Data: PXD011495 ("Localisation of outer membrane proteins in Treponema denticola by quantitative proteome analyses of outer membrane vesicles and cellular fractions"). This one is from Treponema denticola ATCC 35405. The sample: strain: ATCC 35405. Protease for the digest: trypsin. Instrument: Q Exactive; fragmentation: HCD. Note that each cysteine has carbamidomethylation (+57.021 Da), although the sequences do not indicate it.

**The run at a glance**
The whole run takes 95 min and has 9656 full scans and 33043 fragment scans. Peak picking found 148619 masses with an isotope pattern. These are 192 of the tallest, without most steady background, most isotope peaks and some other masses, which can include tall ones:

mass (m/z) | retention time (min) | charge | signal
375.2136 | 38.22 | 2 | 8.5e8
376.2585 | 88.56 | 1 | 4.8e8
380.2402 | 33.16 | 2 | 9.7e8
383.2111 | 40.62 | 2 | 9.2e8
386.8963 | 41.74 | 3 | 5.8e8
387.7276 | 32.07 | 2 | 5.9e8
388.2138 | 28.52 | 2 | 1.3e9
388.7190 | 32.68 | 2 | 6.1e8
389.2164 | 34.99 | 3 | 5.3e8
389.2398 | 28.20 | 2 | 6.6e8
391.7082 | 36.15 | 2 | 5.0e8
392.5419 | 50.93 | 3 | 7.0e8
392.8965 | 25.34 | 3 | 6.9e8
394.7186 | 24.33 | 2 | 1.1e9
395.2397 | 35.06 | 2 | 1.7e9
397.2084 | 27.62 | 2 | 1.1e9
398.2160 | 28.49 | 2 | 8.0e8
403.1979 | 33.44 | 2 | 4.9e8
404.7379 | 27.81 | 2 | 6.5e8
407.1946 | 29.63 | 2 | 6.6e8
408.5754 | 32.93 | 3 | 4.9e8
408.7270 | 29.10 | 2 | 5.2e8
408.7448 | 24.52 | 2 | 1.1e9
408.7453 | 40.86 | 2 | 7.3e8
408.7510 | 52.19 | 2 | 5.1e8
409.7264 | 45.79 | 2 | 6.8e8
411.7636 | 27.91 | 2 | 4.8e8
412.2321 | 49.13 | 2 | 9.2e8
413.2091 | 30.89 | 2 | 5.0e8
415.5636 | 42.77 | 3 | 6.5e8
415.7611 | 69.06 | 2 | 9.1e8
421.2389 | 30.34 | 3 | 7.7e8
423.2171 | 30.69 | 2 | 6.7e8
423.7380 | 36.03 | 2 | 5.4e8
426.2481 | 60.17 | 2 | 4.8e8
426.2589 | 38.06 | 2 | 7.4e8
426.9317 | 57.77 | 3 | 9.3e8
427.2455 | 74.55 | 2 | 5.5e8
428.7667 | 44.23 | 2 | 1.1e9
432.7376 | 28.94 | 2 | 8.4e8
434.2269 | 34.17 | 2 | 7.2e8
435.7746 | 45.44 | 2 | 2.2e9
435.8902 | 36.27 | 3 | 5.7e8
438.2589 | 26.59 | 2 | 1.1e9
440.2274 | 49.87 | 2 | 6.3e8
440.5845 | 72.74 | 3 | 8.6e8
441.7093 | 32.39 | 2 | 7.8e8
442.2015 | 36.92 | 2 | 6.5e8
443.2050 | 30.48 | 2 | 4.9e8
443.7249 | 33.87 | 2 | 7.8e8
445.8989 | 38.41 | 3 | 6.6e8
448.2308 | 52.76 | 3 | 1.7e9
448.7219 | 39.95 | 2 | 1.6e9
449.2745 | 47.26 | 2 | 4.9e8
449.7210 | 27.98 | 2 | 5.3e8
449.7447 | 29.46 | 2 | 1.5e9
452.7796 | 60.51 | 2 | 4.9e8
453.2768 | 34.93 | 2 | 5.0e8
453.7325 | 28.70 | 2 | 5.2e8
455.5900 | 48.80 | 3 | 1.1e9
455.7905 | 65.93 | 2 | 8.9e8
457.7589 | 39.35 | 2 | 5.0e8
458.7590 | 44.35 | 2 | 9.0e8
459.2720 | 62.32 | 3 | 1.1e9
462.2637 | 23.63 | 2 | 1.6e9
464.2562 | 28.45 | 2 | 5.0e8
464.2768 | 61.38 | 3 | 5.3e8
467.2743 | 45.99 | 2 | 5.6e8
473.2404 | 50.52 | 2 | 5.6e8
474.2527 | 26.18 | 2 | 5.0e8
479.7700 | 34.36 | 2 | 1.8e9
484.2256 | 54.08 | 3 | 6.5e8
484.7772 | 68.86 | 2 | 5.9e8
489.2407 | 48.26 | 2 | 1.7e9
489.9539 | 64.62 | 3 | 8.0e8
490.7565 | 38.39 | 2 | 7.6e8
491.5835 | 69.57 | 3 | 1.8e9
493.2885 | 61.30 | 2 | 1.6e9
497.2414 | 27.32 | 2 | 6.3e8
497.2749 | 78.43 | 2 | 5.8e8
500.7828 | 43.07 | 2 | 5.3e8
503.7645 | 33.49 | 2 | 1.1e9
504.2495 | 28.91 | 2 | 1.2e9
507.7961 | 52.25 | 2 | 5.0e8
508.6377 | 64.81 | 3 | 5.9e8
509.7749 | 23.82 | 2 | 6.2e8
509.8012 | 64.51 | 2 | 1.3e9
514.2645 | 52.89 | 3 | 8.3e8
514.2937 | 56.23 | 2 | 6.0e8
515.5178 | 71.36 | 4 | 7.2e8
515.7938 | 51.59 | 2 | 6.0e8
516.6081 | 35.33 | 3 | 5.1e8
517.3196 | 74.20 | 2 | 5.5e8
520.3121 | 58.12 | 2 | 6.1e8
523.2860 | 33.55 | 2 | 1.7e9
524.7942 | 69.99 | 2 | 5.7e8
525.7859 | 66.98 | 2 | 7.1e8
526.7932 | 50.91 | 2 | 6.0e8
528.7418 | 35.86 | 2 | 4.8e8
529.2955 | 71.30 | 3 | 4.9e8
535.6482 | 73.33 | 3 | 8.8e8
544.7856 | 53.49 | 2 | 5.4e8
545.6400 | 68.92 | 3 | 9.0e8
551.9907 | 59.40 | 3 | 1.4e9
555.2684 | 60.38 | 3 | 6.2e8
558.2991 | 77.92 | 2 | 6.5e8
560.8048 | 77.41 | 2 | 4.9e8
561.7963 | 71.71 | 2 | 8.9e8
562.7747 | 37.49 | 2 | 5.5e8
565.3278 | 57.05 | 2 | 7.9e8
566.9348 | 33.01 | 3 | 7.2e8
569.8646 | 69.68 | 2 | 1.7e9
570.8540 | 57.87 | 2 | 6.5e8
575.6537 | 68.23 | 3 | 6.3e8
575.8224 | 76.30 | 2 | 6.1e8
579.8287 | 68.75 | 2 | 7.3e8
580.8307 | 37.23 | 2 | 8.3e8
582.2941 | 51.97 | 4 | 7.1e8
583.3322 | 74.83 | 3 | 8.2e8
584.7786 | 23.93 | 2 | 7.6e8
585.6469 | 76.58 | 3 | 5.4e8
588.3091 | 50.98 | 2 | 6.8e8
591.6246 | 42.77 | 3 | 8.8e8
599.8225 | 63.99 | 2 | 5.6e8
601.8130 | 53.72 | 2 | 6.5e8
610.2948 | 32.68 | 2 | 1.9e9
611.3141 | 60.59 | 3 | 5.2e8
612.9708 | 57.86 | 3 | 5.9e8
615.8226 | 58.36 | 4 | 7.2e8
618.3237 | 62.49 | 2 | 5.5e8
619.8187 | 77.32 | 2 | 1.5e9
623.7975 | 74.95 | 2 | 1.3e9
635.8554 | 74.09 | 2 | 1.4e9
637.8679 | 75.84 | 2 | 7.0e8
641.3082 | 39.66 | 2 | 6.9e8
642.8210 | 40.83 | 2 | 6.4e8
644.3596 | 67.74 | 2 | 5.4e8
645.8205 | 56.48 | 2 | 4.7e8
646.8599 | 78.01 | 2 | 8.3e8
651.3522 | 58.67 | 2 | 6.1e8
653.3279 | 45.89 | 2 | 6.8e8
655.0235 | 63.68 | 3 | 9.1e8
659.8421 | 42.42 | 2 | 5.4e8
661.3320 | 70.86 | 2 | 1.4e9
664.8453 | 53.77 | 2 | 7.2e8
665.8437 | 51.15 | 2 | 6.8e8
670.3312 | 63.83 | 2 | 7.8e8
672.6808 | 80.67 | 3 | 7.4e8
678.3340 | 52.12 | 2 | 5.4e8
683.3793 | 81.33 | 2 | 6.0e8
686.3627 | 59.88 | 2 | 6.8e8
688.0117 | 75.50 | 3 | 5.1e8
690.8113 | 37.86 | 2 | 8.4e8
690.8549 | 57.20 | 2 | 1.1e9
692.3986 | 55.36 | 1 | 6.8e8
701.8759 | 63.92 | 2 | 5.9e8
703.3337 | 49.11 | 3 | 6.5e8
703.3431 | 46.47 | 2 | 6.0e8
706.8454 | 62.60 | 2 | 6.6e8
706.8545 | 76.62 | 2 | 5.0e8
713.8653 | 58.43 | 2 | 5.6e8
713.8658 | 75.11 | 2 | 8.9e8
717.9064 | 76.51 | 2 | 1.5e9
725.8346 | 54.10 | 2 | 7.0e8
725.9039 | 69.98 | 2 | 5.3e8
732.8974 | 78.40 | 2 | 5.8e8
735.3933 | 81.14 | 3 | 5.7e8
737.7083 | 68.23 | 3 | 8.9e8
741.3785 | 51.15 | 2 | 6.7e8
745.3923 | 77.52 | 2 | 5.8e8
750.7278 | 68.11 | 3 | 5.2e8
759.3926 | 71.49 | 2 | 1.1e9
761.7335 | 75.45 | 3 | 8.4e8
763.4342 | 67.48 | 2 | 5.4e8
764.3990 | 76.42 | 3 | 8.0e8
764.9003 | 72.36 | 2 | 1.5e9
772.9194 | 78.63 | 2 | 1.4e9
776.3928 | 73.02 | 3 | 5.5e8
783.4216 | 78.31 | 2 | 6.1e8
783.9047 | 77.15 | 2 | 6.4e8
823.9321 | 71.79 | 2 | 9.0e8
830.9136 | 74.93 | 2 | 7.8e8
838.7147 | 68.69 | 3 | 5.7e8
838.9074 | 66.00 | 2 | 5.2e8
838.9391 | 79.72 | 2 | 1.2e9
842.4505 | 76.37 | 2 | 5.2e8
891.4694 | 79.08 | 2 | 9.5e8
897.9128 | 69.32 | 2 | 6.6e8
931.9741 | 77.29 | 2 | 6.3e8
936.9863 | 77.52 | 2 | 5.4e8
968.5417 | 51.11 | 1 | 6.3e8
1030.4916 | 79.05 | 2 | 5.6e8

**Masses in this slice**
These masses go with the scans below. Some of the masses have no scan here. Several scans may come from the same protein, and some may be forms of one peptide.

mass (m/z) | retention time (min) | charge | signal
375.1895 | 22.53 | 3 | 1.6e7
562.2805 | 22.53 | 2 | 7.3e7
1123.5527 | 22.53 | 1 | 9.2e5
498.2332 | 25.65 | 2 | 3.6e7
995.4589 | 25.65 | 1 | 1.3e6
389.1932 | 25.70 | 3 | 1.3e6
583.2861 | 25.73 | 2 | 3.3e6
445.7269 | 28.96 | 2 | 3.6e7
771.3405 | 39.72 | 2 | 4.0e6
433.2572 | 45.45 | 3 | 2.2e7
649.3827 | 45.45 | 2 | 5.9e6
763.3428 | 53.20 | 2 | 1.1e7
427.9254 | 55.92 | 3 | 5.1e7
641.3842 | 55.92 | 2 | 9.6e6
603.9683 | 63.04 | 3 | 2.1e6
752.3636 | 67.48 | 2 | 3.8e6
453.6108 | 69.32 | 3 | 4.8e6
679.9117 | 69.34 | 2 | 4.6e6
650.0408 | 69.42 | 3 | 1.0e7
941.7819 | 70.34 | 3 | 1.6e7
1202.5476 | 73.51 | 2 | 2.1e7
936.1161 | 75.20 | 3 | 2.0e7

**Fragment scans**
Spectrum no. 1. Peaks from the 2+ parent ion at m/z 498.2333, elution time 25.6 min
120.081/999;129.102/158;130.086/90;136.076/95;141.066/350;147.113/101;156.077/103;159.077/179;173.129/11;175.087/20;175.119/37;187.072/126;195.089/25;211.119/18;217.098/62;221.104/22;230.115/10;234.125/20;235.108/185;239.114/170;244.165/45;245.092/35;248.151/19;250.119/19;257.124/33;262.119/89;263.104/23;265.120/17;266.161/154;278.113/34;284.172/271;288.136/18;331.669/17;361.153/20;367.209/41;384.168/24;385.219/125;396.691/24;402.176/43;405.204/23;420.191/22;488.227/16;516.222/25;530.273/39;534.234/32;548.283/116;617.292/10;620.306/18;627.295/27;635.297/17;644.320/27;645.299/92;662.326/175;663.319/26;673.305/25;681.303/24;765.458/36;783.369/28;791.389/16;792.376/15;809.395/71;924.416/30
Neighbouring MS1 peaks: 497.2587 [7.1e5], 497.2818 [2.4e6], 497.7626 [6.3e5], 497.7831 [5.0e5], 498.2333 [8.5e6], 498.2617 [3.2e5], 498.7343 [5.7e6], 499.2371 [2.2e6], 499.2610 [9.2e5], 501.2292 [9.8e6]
ID: ADFNYTHK (very strong)
Explained peaks:
120.081 imm. F
129.102 y1-H2O
130.086 y1-NH3
136.076 imm. Y
147.113 y1
159.077 a2
187.072 b2
211.119 internal-TH-CO
221.104 internal-TH-H2O
234.125 internal-FN-CO
235.108 internal-DF-CO
239.114 internal-TH
250.119 internal-NY-CO
262.119 internal-FN
263.104 internal-DF
265.120 internal-YT
266.161 y2-H2O
278.113 internal-NY
284.172 y2
331.669 y5++
367.209 y3-H2O
384.168 internal-YTH-H2O
385.219 y3
396.691 y6-NH3++
402.176 internal-YTH
405.204 y6++
516.222 internal-NYTH
530.273 y4-H2O
548.283 y4
644.320 y5-H2O
645.299 y5-NH3
662.326 y5
791.389 y6-H2O
809.395 y6
924.416 y7

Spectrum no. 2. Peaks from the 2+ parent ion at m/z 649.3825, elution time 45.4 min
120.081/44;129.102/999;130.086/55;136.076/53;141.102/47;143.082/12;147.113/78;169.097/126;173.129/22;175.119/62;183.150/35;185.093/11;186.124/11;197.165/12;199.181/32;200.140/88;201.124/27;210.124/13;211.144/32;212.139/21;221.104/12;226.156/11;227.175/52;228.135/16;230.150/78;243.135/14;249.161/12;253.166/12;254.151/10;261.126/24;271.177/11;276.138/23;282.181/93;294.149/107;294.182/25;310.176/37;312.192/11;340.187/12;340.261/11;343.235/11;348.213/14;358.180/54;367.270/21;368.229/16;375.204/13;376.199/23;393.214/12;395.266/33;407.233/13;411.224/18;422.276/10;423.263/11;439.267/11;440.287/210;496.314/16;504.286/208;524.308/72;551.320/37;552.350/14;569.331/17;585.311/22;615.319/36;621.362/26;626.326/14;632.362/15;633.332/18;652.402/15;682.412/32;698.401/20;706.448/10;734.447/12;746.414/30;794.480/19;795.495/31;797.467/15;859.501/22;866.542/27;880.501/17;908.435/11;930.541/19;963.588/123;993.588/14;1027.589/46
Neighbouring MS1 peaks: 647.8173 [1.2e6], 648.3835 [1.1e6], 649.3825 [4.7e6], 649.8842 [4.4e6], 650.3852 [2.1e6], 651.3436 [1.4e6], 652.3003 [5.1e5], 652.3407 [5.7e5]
ID: AAKPAILEPIM[Oxidation]K (very strong)
Explained peaks:
129.102 y1-H2O
130.086 y1-NH3
143.082 b2
147.113 y1
230.150 y2-CH4SO
253.166 b3-H2O
254.151 b3-NH3
271.177 b3
276.138 y2-H2O
294.149 y2
343.235 y3-CH4SO
368.229 b4
407.233 y3
439.267 b5
440.287 y4-CH4SO
504.286 y4
552.350 b6
569.331 y5-CH4SO
615.319 y5-H2O
633.332 y5
682.412 y6-CH4SO
746.414 y6
794.480 b8
795.495 y7-CH4SO
859.501 y7
866.542 y8-CH4SO
930.541 y8
963.588 y9-CH4SO
1027.589 y9

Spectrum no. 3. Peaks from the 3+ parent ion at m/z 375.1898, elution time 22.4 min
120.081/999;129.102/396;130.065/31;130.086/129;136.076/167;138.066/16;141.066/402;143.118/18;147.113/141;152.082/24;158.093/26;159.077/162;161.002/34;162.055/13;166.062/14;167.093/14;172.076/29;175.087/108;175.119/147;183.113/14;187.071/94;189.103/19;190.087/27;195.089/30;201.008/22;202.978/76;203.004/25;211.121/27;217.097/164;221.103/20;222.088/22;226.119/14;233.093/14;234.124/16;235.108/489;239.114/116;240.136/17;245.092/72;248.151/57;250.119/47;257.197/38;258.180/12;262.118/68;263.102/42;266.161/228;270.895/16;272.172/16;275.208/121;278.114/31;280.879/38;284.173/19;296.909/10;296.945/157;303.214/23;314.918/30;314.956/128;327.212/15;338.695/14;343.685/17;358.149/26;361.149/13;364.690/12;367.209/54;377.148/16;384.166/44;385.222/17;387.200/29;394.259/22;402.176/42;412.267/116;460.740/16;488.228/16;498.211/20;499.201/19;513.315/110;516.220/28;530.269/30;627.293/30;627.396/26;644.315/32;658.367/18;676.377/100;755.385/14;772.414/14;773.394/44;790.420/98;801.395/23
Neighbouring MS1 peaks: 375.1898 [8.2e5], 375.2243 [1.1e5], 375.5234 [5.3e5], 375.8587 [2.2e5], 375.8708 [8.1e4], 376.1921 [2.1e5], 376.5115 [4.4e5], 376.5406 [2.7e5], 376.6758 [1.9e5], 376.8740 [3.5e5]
Relative to scan 1, this peptide measures about 128.10 Da heavier. The peaks in common include scan 1's b2 and y1. Shifted by that mass: that scan's y2 to 412.267 (y3 here), y3 to 513.315 (y4 here), y4 to 676.377 (y5 here), y5 to 790.420 (y6 here).
ID: ADFNYTHKK (very strong)
Explained peaks:
120.081 imm. F
129.102 y1-H2O
130.086 y1-NH3
136.076 imm. Y
147.113 y1
159.077 a2
187.071 b2
257.197 y2-H2O
258.180 y2-NH3
275.208 y2
338.695 y5++
367.209 internal-THK
377.148 internal-DFN
384.166 internal-YTH-H2O
387.200 y6-NH3++
394.259 y3-H2O
402.176 internal-YTH
412.267 y3
513.315 y4
516.220 internal-NYTH
530.269 internal-YTHK
658.367 y5-H2O
676.377 y5
772.414 y6-H2O
773.394 y6-NH3
790.420 y6

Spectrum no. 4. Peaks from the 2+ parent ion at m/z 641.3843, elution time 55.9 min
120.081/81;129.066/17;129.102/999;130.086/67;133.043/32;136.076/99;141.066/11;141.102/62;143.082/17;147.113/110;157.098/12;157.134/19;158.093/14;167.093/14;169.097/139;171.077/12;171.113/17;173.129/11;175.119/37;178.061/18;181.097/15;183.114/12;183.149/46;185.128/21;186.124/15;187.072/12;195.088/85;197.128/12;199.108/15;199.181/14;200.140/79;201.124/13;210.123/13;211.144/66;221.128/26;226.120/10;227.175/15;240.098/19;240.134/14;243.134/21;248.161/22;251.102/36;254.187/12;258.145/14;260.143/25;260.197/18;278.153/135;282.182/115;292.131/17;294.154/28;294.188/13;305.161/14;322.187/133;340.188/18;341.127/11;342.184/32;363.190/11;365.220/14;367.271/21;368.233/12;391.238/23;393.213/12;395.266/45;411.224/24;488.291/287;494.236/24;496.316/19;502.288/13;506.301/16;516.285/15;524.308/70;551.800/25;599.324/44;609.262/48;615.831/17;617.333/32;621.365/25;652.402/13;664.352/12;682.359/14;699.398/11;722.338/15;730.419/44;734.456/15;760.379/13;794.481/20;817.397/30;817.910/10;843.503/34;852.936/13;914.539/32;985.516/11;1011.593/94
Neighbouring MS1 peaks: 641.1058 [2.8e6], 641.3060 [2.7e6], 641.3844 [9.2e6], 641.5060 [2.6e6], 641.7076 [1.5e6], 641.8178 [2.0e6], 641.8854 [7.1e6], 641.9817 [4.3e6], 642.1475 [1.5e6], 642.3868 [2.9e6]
Against scan 2, this peptide measures about 16.00 Da lighter. Recurring here: that scan's b2, b4, b8 and y1. Shifted by that mass: scan 2's y2 to 278.153, y3 to 391.238, y4 to 488.291, y5 to 617.333, y6 to 730.419.
ID: AAKPAILEPIMK (very strong)
Explained peaks:
129.102 y1-H2O
130.086 y1-NH3
143.082 b2
147.113 y1
260.143 y2-H2O
278.153 y2
282.182 internal-PAI
340.188 internal-LEP
342.184 internal-PIM
368.233 b4
391.238 y3
395.266 internal-PAIL
488.291 y4
506.301 y9++
524.308 internal-PAILE
599.324 y5-H2O
617.333 y5
621.365 internal-PAILEP
730.419 y6
794.481 b8
843.503 y7
914.539 y8
1011.593 y9

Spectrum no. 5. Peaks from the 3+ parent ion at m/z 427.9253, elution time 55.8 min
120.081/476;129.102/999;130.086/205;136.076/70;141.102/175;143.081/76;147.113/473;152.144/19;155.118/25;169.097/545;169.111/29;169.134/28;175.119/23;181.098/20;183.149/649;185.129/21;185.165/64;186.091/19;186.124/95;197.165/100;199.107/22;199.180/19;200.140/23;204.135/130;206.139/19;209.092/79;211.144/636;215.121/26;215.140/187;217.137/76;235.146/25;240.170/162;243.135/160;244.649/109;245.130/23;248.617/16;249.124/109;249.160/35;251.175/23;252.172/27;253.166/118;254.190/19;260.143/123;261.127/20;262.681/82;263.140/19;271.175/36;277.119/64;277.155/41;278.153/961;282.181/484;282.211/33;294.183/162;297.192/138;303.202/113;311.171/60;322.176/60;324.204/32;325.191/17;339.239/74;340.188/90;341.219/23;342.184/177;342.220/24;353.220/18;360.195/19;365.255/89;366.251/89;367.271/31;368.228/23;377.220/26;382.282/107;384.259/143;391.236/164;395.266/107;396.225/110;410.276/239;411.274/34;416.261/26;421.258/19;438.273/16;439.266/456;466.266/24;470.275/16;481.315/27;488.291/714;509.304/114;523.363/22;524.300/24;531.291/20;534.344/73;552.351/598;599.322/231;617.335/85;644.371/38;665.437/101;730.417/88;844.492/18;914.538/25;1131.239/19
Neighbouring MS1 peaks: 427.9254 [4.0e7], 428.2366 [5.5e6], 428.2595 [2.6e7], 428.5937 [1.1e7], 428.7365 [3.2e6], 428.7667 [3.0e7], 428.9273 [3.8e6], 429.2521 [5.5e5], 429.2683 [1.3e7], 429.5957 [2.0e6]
The same neutral mass as scan 4, at another charge and at about the same time. Recurring here: that scan's b4, y1, y2, y3, y4, y5, y6 and y8.
ID: AAKPAILEPIMK (very strong)
Explained peaks:
129.102 y1-H2O
130.086 y1-NH3
143.081 b2
147.113 y1
244.649 y4++
253.166 b3-H2O
260.143 y2-H2O
261.127 y2-NH3
271.175 b3
278.153 y2
282.181 internal-PAI
297.192 internal-AKP
322.176 internal-LEP-H2O
340.188 internal-LEP
342.184 internal-PIM
368.228 b4
391.236 y3
395.266 internal-PAIL
410.276 internal-KPAI
411.274 a5
421.258 b5-H2O
439.266 b5
488.291 y4
534.344 b6-H2O
552.351 b6
599.322 y5-H2O
617.335 y5
665.437 b7
730.417 y6
914.538 y8

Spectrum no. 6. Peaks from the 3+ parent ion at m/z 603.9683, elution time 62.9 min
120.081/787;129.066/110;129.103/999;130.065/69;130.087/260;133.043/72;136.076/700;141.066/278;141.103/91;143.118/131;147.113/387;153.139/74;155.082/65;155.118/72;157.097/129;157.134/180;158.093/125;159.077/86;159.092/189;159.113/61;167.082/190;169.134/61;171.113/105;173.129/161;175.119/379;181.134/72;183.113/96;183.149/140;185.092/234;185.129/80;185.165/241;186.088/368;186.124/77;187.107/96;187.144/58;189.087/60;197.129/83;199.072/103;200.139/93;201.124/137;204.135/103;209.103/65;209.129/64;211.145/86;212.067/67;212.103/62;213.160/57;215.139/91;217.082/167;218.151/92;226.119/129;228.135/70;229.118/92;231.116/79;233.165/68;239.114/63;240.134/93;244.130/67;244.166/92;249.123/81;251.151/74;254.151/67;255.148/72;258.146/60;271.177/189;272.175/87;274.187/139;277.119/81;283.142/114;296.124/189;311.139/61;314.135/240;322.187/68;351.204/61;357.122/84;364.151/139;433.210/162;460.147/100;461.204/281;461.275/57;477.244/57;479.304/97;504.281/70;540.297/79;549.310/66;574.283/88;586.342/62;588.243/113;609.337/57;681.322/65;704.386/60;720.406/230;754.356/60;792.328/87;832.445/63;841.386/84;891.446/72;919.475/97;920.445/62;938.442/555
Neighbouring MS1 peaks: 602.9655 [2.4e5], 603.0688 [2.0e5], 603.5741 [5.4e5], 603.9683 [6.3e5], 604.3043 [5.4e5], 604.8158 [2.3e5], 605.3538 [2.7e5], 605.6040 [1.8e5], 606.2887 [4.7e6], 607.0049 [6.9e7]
ID: GGAIPSEFIPSCDKGFK (strong)
Explained peaks:
120.081 imm. F
129.103 y1-H2O
130.087 y1-NH3
133.043 imm. C(cam)
147.113 y1
158.093 a3
186.088 b3
296.124 internal-PSE-H2O
314.135 internal-PSE
351.204 y3
364.151 internal-SEF
460.147 internal-PSCD
461.204 internal-PSEF
479.304 y4
588.243 internal-PSCDK
754.356 y6
841.386 y7
938.442 y8

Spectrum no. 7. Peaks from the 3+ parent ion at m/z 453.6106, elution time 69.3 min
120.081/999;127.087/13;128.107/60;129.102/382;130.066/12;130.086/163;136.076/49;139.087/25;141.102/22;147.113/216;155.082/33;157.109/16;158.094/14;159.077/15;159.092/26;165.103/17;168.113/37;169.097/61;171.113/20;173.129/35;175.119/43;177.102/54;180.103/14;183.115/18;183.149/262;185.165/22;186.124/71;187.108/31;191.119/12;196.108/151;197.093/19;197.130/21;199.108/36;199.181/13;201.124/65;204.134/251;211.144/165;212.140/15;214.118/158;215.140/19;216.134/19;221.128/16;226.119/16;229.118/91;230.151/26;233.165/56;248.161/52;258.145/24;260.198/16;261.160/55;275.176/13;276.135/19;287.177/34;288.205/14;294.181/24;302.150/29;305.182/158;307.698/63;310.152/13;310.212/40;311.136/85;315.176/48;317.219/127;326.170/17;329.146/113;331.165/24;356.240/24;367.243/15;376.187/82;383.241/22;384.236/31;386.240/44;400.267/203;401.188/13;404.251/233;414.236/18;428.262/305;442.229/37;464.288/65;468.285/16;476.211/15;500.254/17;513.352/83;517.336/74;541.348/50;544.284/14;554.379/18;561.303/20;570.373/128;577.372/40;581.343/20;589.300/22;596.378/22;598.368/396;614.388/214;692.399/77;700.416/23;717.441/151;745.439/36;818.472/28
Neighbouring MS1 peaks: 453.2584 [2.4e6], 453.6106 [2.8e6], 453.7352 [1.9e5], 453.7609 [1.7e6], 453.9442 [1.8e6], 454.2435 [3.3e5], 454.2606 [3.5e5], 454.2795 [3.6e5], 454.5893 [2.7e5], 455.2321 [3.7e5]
ID: RGTLIGFPIVGTK (very strong)
Explained peaks:
120.081 imm. F
129.102 y1-H2O
130.086 y1-NH3
147.113 y1
158.094 b3++
159.077 internal-GT
171.113 internal-IG
183.149 internal-PI-CO
197.130 internal-TL-H2O
211.144 internal-PI
215.140 internal-TL
230.151 y2-H2O
248.161 y2
258.145 internal-VGT
302.150 internal-GFP
305.182 y3
307.698 y6++
310.212 internal-PIV
315.176 b3
386.240 y4-H2O
400.267 a4
404.251 y4
428.262 b4
468.285 internal-PIVGT
513.352 a5
517.336 y5
541.348 b5
570.373 a6
581.343 b6-NH3
596.378 y6-H2O
598.368 b6
614.388 y6
717.441 a7
745.439 b7
818.472 y8

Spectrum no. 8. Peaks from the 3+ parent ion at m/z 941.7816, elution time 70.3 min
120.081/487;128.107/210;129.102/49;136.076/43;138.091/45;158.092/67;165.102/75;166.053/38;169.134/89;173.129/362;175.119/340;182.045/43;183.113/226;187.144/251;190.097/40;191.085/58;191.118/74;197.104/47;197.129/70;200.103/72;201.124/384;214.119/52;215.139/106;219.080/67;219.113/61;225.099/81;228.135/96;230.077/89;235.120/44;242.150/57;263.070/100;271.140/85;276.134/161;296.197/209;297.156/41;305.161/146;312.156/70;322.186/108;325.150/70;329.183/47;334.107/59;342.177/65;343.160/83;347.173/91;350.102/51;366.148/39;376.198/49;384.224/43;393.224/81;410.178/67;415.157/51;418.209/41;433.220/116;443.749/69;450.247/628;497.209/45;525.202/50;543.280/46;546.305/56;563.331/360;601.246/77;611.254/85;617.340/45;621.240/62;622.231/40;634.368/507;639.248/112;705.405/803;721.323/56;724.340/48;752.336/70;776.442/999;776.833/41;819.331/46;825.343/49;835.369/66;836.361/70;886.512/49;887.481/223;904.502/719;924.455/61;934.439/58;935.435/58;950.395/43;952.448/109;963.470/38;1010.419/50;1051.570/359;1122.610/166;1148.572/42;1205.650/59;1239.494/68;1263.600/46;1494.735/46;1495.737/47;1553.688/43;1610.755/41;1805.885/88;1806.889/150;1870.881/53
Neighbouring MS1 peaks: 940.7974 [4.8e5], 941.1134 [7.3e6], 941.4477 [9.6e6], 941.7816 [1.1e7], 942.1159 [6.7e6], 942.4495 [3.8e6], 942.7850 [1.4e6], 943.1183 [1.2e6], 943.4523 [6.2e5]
ID: VTINDGQSHPVDSSDM[Oxidation]AFQAAAIGAFR selected as M+2 (very strong)
Explained peaks:
120.081 imm. F
158.092 y1-NH3
169.134 internal-PV-CO
173.129 a2
175.119 y1
183.113 b2-H2O
187.144 internal-TI-CO
191.085 internal-M[Oxidation]A-CO
191.118 internal-AF-CO
197.104 internal-SH-CO
197.129 internal-PV
200.103 internal-QA
201.124 b2
214.119 internal-AAA
215.139 internal-TI
219.080 internal-M[Oxidation]A
219.113 internal-AF
225.099 internal-SH
228.135 internal-IN
230.077 internal-ND
235.120 internal-HP
242.150 internal-AIG
263.070 internal-DM[Oxidation]
271.140 internal-QAA
276.134 internal-FQ
296.197 b3-H2O
305.161 y2-NH3
312.156 internal-PVD
322.186 y2
329.183 internal-TIN
334.107 internal-DM[Oxidation]A
342.177 internal-QAAA
343.160 internal-IND
347.173 internal-AFQ
350.102 internal-SDM[Oxidation]
366.148 internal-M[Oxidation]AF
376.198 y3-NH3
393.224 y3
410.178 internal-GQSH
415.157 internal-NDGQ
418.209 internal-AFQA
433.220 y4-NH3
450.247 y4
543.280 b5
546.305 y5-NH3
563.331 y5
601.246 internal-PVDSSD
617.340 y6-NH3
634.368 y6
705.405 y7
776.442 y8
887.481 y9-NH3
904.502 y9
924.455 a9
934.439 b9-H2O
935.435 b9-H2O M+1
952.448 b9
1051.570 y10
1122.610 y11
1148.572 b11
1205.650 y12-CH4SO
1263.600 b12
1494.735 y15-CH4SO
1495.737 y15-CH4SO M+1
1805.885 y18-CH4SO
1806.889 y18-CH4SO M+1

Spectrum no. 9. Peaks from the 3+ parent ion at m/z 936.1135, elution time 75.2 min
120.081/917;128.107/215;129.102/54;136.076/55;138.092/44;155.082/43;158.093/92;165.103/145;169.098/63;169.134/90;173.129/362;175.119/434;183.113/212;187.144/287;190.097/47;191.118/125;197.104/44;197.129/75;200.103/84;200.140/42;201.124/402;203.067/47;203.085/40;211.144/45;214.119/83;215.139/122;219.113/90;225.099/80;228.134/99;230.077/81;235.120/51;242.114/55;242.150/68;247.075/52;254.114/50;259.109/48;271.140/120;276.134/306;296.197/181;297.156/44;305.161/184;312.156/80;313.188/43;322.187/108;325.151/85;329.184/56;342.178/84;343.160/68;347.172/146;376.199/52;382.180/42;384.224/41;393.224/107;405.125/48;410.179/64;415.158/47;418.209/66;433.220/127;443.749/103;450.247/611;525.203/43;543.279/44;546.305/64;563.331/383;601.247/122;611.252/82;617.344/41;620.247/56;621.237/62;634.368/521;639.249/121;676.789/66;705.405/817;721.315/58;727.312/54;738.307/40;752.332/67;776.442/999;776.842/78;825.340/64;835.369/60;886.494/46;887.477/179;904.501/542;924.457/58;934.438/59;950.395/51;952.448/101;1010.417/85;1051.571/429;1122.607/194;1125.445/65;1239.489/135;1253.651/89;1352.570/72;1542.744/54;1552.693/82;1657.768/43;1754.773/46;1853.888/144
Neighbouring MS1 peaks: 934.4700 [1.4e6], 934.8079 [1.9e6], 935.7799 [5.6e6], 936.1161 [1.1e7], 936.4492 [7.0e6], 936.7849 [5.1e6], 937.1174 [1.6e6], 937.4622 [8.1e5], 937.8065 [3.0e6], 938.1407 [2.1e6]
ID: VTINDGQSHPVDSSDMAFQAAAIGAFR selected as M+1 (very strong)
Explained peaks:
120.081 imm. F
158.093 y1-NH3
169.134 internal-PV-CO
173.129 a2
175.119 y1
183.113 b2-H2O
187.144 internal-TI-CO
191.118 internal-AF-CO
197.104 internal-SH-CO
197.129 internal-PV
200.103 internal-QA
200.140 internal-IN-CO
201.124 b2
203.067 internal-DS
203.085 internal-MA
214.119 internal-AAA
215.139 internal-TI
219.113 internal-AF
225.099 internal-SH
228.134 internal-IN
230.077 internal-ND
235.120 internal-HP
242.150 internal-AIG
247.075 internal-DM
271.140 internal-QAA
276.134 internal-FQ
296.197 b3-H2O
305.161 y2-NH3
312.156 internal-PVD
313.188 internal-AAIG
322.187 y2
329.184 internal-TIN
342.178 internal-QAAA
343.160 internal-IND
347.172 internal-AFQ
376.199 y3-NH3
393.224 y3
405.125 internal-DSSD
410.179 internal-GQSH
415.158 internal-NDGQ
418.209 internal-AFQA
433.220 y4-NH3
450.247 y4
543.279 b5
546.305 y5-NH3
563.331 y5
601.247 internal-PVDSSD
617.344 y6-NH3
634.368 y6
705.405 y7
776.442 y8
776.842 b15++
887.477 y9-NH3
904.501 y9
924.457 a9
934.438 b9-H2O
952.448 b9
1051.571 y10
1122.607 y11
1253.651 y12
1542.744 y15
1552.693 b15
1657.768 y16
1754.773 b17
1853.888 y18

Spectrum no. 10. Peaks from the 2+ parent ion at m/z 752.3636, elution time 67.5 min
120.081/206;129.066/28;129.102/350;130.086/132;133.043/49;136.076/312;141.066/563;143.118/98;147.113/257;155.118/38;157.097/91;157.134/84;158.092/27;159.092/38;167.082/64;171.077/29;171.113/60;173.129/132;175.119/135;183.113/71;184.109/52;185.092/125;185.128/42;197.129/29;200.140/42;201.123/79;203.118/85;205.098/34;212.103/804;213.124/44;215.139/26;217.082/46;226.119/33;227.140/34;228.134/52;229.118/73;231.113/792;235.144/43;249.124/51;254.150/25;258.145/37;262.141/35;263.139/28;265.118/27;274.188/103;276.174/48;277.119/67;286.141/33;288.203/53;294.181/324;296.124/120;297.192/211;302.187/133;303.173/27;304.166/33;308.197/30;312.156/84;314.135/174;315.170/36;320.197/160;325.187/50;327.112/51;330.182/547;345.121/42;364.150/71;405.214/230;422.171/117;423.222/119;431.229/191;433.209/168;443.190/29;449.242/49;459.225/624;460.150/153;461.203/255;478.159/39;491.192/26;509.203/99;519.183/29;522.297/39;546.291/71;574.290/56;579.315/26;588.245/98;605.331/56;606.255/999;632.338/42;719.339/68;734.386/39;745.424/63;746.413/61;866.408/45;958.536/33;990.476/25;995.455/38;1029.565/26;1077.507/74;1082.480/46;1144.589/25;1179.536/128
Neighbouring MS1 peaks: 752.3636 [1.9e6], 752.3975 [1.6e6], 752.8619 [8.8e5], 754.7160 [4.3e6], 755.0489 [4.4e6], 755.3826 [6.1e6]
ID: [Delta:H(2)C(2)]-GGAIPSEFIPSCDK (strong)
Explained peaks:
120.081 imm. F
129.102 y1-H2O
130.086 y1-NH3
133.043 imm. C(cam)
141.066 b2
147.113 y1
184.109 a3
212.103 b3
262.141 y2
296.124 internal-PSE-H2O
297.192 a4
314.135 internal-PSE
325.187 b4
327.112 internal-PSC-H2O
345.121 internal-PSC
364.150 internal-SEF
422.171 y3
460.150 internal-PSCD
461.203 internal-PSEF
491.192 y4-H2O
509.203 y4
574.290 internal-PSEFI
588.245 y5-H2O
606.255 y5
719.339 y6
866.408 y7
995.455 y8
1082.480 y9
1179.536 y10

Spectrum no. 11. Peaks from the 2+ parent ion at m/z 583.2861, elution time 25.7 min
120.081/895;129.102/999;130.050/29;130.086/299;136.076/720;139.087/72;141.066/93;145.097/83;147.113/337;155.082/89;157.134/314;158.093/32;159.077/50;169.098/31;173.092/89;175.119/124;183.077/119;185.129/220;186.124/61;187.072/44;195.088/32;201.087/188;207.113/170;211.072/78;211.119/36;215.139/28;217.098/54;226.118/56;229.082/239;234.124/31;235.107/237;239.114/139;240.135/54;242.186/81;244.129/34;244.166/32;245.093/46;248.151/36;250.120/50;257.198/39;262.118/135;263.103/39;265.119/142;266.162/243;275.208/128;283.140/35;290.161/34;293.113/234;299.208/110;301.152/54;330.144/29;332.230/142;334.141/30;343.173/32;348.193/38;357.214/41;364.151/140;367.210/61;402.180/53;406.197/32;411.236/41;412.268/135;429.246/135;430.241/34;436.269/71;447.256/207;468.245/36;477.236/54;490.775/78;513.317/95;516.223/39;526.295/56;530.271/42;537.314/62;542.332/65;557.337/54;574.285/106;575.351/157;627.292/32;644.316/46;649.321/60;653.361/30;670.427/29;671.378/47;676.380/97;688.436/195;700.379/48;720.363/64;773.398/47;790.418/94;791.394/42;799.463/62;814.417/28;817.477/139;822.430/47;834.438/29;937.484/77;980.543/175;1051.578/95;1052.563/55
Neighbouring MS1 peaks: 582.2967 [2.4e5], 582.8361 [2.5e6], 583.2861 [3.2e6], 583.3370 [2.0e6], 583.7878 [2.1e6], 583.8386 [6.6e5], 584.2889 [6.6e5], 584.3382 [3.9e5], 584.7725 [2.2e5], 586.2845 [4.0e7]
Against scan 3, this peptide measures about 42.01 Da heavier. Recurring here: that scan's y1, y2, y3, y4, y5 and y6. Shifted by that mass: that scan's b2 to 229.082.
ID: [Acetyl]-ADFNYTHKK (strong)
Explained peaks:
120.081 imm. F
129.102 y1-H2O
130.086 y1-NH3
136.076 imm. Y
147.113 y1
201.087 a2
211.072 b2-H2O
229.082 b2
257.198 y2-H2O
275.208 y2
367.210 internal-THK
402.180 internal-YTH
412.268 y3
513.317 y4
516.223 internal-NYTH
530.271 internal-YTHK
574.285 precursor-H2O++
676.380 y5
773.398 y6-NH3
790.418 y6
937.484 y7

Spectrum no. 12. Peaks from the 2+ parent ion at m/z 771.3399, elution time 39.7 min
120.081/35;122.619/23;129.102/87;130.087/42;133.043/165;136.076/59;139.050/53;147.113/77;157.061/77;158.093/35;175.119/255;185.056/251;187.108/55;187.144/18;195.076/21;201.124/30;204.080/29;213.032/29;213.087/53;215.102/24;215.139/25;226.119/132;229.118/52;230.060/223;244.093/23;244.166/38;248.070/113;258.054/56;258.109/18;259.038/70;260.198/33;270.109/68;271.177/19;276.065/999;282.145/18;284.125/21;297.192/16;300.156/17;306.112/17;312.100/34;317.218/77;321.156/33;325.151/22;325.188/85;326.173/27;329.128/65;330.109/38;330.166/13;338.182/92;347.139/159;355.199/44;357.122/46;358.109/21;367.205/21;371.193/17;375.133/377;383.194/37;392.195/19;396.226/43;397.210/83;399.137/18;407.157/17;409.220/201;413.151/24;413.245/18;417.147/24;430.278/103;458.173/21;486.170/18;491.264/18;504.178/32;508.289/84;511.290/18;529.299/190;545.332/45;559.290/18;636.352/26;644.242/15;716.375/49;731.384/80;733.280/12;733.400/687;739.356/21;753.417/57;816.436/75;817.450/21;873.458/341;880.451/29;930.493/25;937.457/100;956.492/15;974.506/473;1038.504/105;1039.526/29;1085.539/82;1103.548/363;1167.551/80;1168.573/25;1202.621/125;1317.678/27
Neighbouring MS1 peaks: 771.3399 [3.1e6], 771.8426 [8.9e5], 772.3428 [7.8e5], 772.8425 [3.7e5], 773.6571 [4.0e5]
ID: CDVETGM[Oxidation]PQVAYR (very strong)
Explained peaks:
133.043 a1
136.076 imm. Y
158.093 y1-NH3
175.119 y1
187.108 internal-DV-CO
201.124 internal-VE-CO
215.102 internal-DV
226.119 internal-PQ
229.118 internal-VE
248.070 a2
258.054 b2-H2O
276.065 b2
306.112 internal-TGM[Oxidation]
321.156 y2-NH3
325.188 internal-PQV
330.166 internal-VET
338.182 y2
347.139 a3
357.122 b3-H2O
367.205 y6++
375.133 b3
392.195 y3-NH3
396.226 internal-PQVA
409.220 y3
486.170 b4-H2O
491.264 y4-NH3
504.178 b4
508.289 y4
559.290 internal-PQVAY
636.352 y5
716.375 y6-NH3
733.400 y6
816.436 y7-CH4SO
873.458 y8-CH4SO
937.457 y8
974.506 y9-CH4SO
1038.504 y9
1103.548 y10-CH4SO
1167.551 y10
1202.621 y11-CH4SO

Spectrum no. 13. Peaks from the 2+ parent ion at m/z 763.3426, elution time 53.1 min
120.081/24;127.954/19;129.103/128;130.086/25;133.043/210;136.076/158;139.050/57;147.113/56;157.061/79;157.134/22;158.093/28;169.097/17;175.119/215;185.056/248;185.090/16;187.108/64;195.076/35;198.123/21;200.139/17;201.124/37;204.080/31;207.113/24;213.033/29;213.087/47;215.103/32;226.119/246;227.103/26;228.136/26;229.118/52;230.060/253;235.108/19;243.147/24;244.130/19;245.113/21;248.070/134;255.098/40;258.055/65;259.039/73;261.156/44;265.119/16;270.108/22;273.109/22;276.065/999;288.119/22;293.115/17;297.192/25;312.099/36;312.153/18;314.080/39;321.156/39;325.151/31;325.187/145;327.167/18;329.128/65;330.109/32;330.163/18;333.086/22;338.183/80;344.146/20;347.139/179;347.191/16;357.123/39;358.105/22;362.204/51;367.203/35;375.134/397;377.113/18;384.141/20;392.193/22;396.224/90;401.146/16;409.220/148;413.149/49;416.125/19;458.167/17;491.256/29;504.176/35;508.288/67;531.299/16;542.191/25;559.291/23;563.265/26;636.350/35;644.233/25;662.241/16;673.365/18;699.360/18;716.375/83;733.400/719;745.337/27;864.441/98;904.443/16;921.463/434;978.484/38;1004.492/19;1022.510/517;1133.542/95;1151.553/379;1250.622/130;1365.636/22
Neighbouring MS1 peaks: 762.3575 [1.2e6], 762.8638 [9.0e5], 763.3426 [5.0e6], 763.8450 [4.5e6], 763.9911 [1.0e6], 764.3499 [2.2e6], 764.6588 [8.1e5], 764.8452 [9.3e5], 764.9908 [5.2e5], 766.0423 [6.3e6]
Compared with scan 12, this peptide measures about 15.99 Da lighter. Shared peaks include scan 12's b4, y1, y2, y3, y4, y5, y6 and y6++. Moved by the same mass: scan 12's y8 to 921.463, y9 to 1022.510, y10 to 1151.553.
ID: CDVETGMPQVAYR (very strong)
Explained peaks:
133.043 a1
136.076 imm. Y
158.093 y1-NH3
175.119 y1
187.108 internal-DV-CO
198.123 internal-PQ-CO
200.139 internal-QV-CO
201.124 internal-VE-CO
207.113 internal-AY-CO
215.103 internal-DV
226.119 internal-PQ
228.136 internal-QV
229.118 internal-VE
235.108 internal-AY
248.070 a2
258.055 b2-H2O
270.108 internal-ETG-H2O
276.065 b2
288.119 internal-ETG
321.156 y2-NH3
325.187 internal-PQV
338.183 y2
344.146 internal-DVE
347.139 a3
357.123 b3-H2O
367.203 y6++
375.134 b3
392.193 y3-NH3
396.224 internal-PQVA
409.220 y3
504.176 b4
508.288 y4
559.291 internal-PQVAY
636.350 y5
644.233 b6-H2O
662.241 b6
716.375 y6-NH3
733.400 y6
864.441 y7
904.443 y8-NH3
921.463 y8
1004.492 y9-H2O
1022.510 y9
1133.542 y10-H2O
1151.553 y10
1250.622 y11
1365.636 y12

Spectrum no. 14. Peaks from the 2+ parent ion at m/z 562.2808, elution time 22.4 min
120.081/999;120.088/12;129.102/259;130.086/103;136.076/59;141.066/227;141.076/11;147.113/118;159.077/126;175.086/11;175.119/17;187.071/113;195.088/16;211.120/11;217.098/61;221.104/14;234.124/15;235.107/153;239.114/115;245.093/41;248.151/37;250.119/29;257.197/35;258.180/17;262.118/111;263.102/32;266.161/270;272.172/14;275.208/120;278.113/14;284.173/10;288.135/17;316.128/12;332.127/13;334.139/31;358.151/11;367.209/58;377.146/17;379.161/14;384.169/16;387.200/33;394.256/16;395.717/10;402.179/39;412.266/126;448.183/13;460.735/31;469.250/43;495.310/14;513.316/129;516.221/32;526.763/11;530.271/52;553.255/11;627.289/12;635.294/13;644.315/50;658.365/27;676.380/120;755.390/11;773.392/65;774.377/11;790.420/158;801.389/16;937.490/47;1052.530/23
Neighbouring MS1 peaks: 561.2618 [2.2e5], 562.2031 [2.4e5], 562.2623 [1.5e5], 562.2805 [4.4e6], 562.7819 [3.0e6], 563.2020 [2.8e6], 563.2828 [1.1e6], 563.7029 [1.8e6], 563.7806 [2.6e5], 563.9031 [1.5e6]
The same neutral mass as scan 3, in a different charge state and at about the same time. The peaks in common include scan 3's b2, y1, y2, y3, y4, y5 and y6.
ID: ADFNYTHKK (very strong)
Explained peaks:
120.081 imm. F
129.102 y1-H2O
130.086 y1-NH3
136.076 imm. Y
147.113 y1
159.077 a2
187.071 b2
211.120 internal-TH-CO
221.104 internal-TH-H2O
234.124 internal-FN-CO
235.107 internal-DF-CO
239.114 internal-TH
248.151 y4-H2O++
250.119 internal-NY-CO
257.197 y2-H2O
258.180 y2-NH3
262.118 internal-FN
263.102 internal-DF
266.161 internal-HK
275.208 y2
278.113 internal-NY
316.128 b3-H2O
334.139 b3
367.209 internal-THK
377.146 internal-DFN
379.161 internal-NYT
384.169 internal-YTH-H2O
387.200 y6-NH3++
394.256 y3-H2O
395.717 y6++
402.179 internal-YTH
412.266 y3
448.183 b4
460.735 y7-NH3++
469.250 y7++
495.310 y4-H2O
513.316 y4
516.221 internal-NYTH
526.763 y8++
530.271 internal-YTHK
658.365 y5-H2O
676.380 y5
773.392 y6-NH3
790.420 y6
937.490 y7
1052.530 y8

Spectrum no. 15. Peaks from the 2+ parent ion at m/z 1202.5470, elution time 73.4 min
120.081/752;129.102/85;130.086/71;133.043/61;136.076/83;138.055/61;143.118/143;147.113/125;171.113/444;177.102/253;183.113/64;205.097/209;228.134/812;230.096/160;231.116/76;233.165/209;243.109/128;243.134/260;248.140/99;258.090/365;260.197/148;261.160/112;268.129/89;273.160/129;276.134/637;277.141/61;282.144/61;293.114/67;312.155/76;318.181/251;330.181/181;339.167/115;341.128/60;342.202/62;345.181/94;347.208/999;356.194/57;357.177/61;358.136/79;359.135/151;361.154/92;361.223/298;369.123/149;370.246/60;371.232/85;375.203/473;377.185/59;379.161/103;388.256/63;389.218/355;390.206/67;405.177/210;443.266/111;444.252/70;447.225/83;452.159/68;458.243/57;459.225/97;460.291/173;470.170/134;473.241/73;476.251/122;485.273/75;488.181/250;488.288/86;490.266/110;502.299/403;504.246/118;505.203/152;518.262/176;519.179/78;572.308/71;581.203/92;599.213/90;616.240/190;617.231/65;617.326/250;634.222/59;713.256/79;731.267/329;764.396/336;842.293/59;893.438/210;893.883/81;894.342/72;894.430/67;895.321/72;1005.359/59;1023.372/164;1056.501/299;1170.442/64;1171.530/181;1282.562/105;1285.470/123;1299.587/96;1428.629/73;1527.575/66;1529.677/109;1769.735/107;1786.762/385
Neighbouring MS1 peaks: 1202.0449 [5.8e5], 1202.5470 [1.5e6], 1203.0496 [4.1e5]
ID: VAGFIEPCTEQDYEFDNQIK selected as M+1 (very strong)
Explained peaks:
120.081 imm. F
129.102 y1-H2O
130.086 y1-NH3
133.043 imm. C(cam)
136.076 imm. Y
143.118 a2
147.113 y1
171.113 b2
228.134 b3
260.197 y2
276.134 internal-AGF
318.181 internal-GFI
347.208 a4
356.194 internal-NQI
358.136 internal-DNQ
370.246 y3-H2O
371.232 y3-NH3
375.203 b4
388.256 y3
389.218 internal-AGFI
390.206 internal-FIE
447.225 internal-GFIE
460.291 a5
485.273 y4-NH3
488.181 internal-EPCT
488.288 b5
502.299 y4
505.203 internal-FDNQ
616.240 internal-PCTEQ
617.326 b6
731.267 internal-PCTEQD
764.396 y6
893.438 y7
893.883 y14++
1056.501 y8
1171.530 y9
1282.562 y10-NH3
1299.587 y10
1428.629 y11
1529.677 y12
1769.735 b15-NH3
1786.762 b15

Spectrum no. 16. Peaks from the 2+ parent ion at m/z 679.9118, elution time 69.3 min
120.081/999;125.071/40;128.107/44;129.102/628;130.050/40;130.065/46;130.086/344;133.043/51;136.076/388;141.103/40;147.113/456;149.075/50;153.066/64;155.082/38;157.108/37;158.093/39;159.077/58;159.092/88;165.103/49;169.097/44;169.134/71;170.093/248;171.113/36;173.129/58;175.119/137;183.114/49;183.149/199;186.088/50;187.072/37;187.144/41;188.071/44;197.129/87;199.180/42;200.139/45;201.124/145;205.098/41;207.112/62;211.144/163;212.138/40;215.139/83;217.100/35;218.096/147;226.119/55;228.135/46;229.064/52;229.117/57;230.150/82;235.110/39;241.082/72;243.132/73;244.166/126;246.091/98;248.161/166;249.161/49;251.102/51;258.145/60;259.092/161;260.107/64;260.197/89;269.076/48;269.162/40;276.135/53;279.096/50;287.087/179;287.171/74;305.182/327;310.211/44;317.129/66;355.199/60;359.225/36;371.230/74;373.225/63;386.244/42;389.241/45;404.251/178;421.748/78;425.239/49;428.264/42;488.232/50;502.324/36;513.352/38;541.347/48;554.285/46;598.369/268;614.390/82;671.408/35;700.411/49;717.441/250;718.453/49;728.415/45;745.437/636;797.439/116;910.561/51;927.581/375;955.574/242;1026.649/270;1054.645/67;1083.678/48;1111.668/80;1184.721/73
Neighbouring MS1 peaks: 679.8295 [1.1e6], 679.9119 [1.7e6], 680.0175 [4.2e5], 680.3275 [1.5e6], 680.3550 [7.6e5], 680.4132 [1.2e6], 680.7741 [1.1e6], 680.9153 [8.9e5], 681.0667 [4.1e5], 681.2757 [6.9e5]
Same neutral mass as scan 7, in a different charge state and at about the same time. Recurring here: that scan's b5, b6, b7, y1, y2, y3, y4 and y6.
ID: RGTLIGFPIVGTK (very strong)
Explained peaks:
120.081 imm. F
129.102 y1-H2O
130.086 y1-NH3
147.113 y1
159.077 internal-GT
171.113 internal-IG
183.149 internal-PI-CO
187.144 internal-TL-CO
197.129 internal-TL-H2O
205.098 internal-GF
211.144 internal-PI
215.139 internal-TL
230.150 y2-H2O
248.161 y2
258.145 internal-VGT
287.171 y3-H2O
305.182 y3
310.211 internal-PIV
371.230 internal-IVGT
373.225 b7++
386.244 y4-H2O
404.251 y4
421.748 b8++
428.264 b4
513.352 a5
541.347 b5
598.369 b6
614.390 y6
717.441 a7
728.415 b7-NH3
745.437 b7
927.581 a9
955.574 b9
1026.649 a10
1054.645 b10
1111.668 b11

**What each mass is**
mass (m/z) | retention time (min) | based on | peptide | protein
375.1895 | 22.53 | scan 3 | ADFNYTHKK | fusA2
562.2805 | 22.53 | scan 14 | ADFNYTHKK | fusA2
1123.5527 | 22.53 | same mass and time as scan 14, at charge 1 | ADFNYTHKK | fusA2
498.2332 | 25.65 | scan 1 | ADFNYTHK | fusA2
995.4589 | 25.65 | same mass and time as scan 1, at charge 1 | ADFNYTHK | fusA2
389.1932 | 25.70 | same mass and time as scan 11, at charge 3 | [Acetyl]-ADFNYTHKK | fusA2
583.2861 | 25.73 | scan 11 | [Acetyl]-ADFNYTHKK | fusA2
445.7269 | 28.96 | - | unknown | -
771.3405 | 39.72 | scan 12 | CDVETGM[Oxidation]PQVAYR | fusA2
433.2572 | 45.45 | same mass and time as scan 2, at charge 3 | AAKPAILEPIM[Oxidation]K | fusA2
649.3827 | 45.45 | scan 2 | AAKPAILEPIM[Oxidation]K | fusA2
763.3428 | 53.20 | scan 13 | CDVETGMPQVAYR | fusA2
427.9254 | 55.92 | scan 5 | AAKPAILEPIMK | fusA2
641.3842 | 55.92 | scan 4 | AAKPAILEPIMK | fusA2
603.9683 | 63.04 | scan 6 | GGAIPSEFIPSCDKGFK | fusA2
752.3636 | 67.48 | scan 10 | [Delta:H(2)C(2)]-GGAIPSEFIPSCDK | fusA2
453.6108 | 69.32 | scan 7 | RGTLIGFPIVGTK | fusA2
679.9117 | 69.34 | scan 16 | RGTLIGFPIVGTK | fusA2
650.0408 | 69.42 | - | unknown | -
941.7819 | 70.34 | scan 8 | VTINDGQSHPVDSSDM[Oxidation]AFQAAAIGAFR selected as M+2 | fusA2
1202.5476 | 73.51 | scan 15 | VAGFIEPCTEQDYEFDNQIK selected as M+1 | fusA2
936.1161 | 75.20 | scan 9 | VTINDGQSHPVDSSDMAFQAAAIGAFR selected as M+1 | fusA2

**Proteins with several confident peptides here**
- Scans 1, 2, 3, 4, 5, 6, 7, 8, 9, 10, 11, 12, 13, 14, 15 and 16: 9 peptides of Elongation factor G 2 (fusA2, Q73NV3). These scans cover residues 468-480, 487-495, 506-542, 547-586 and 591-602 of its 695 residues.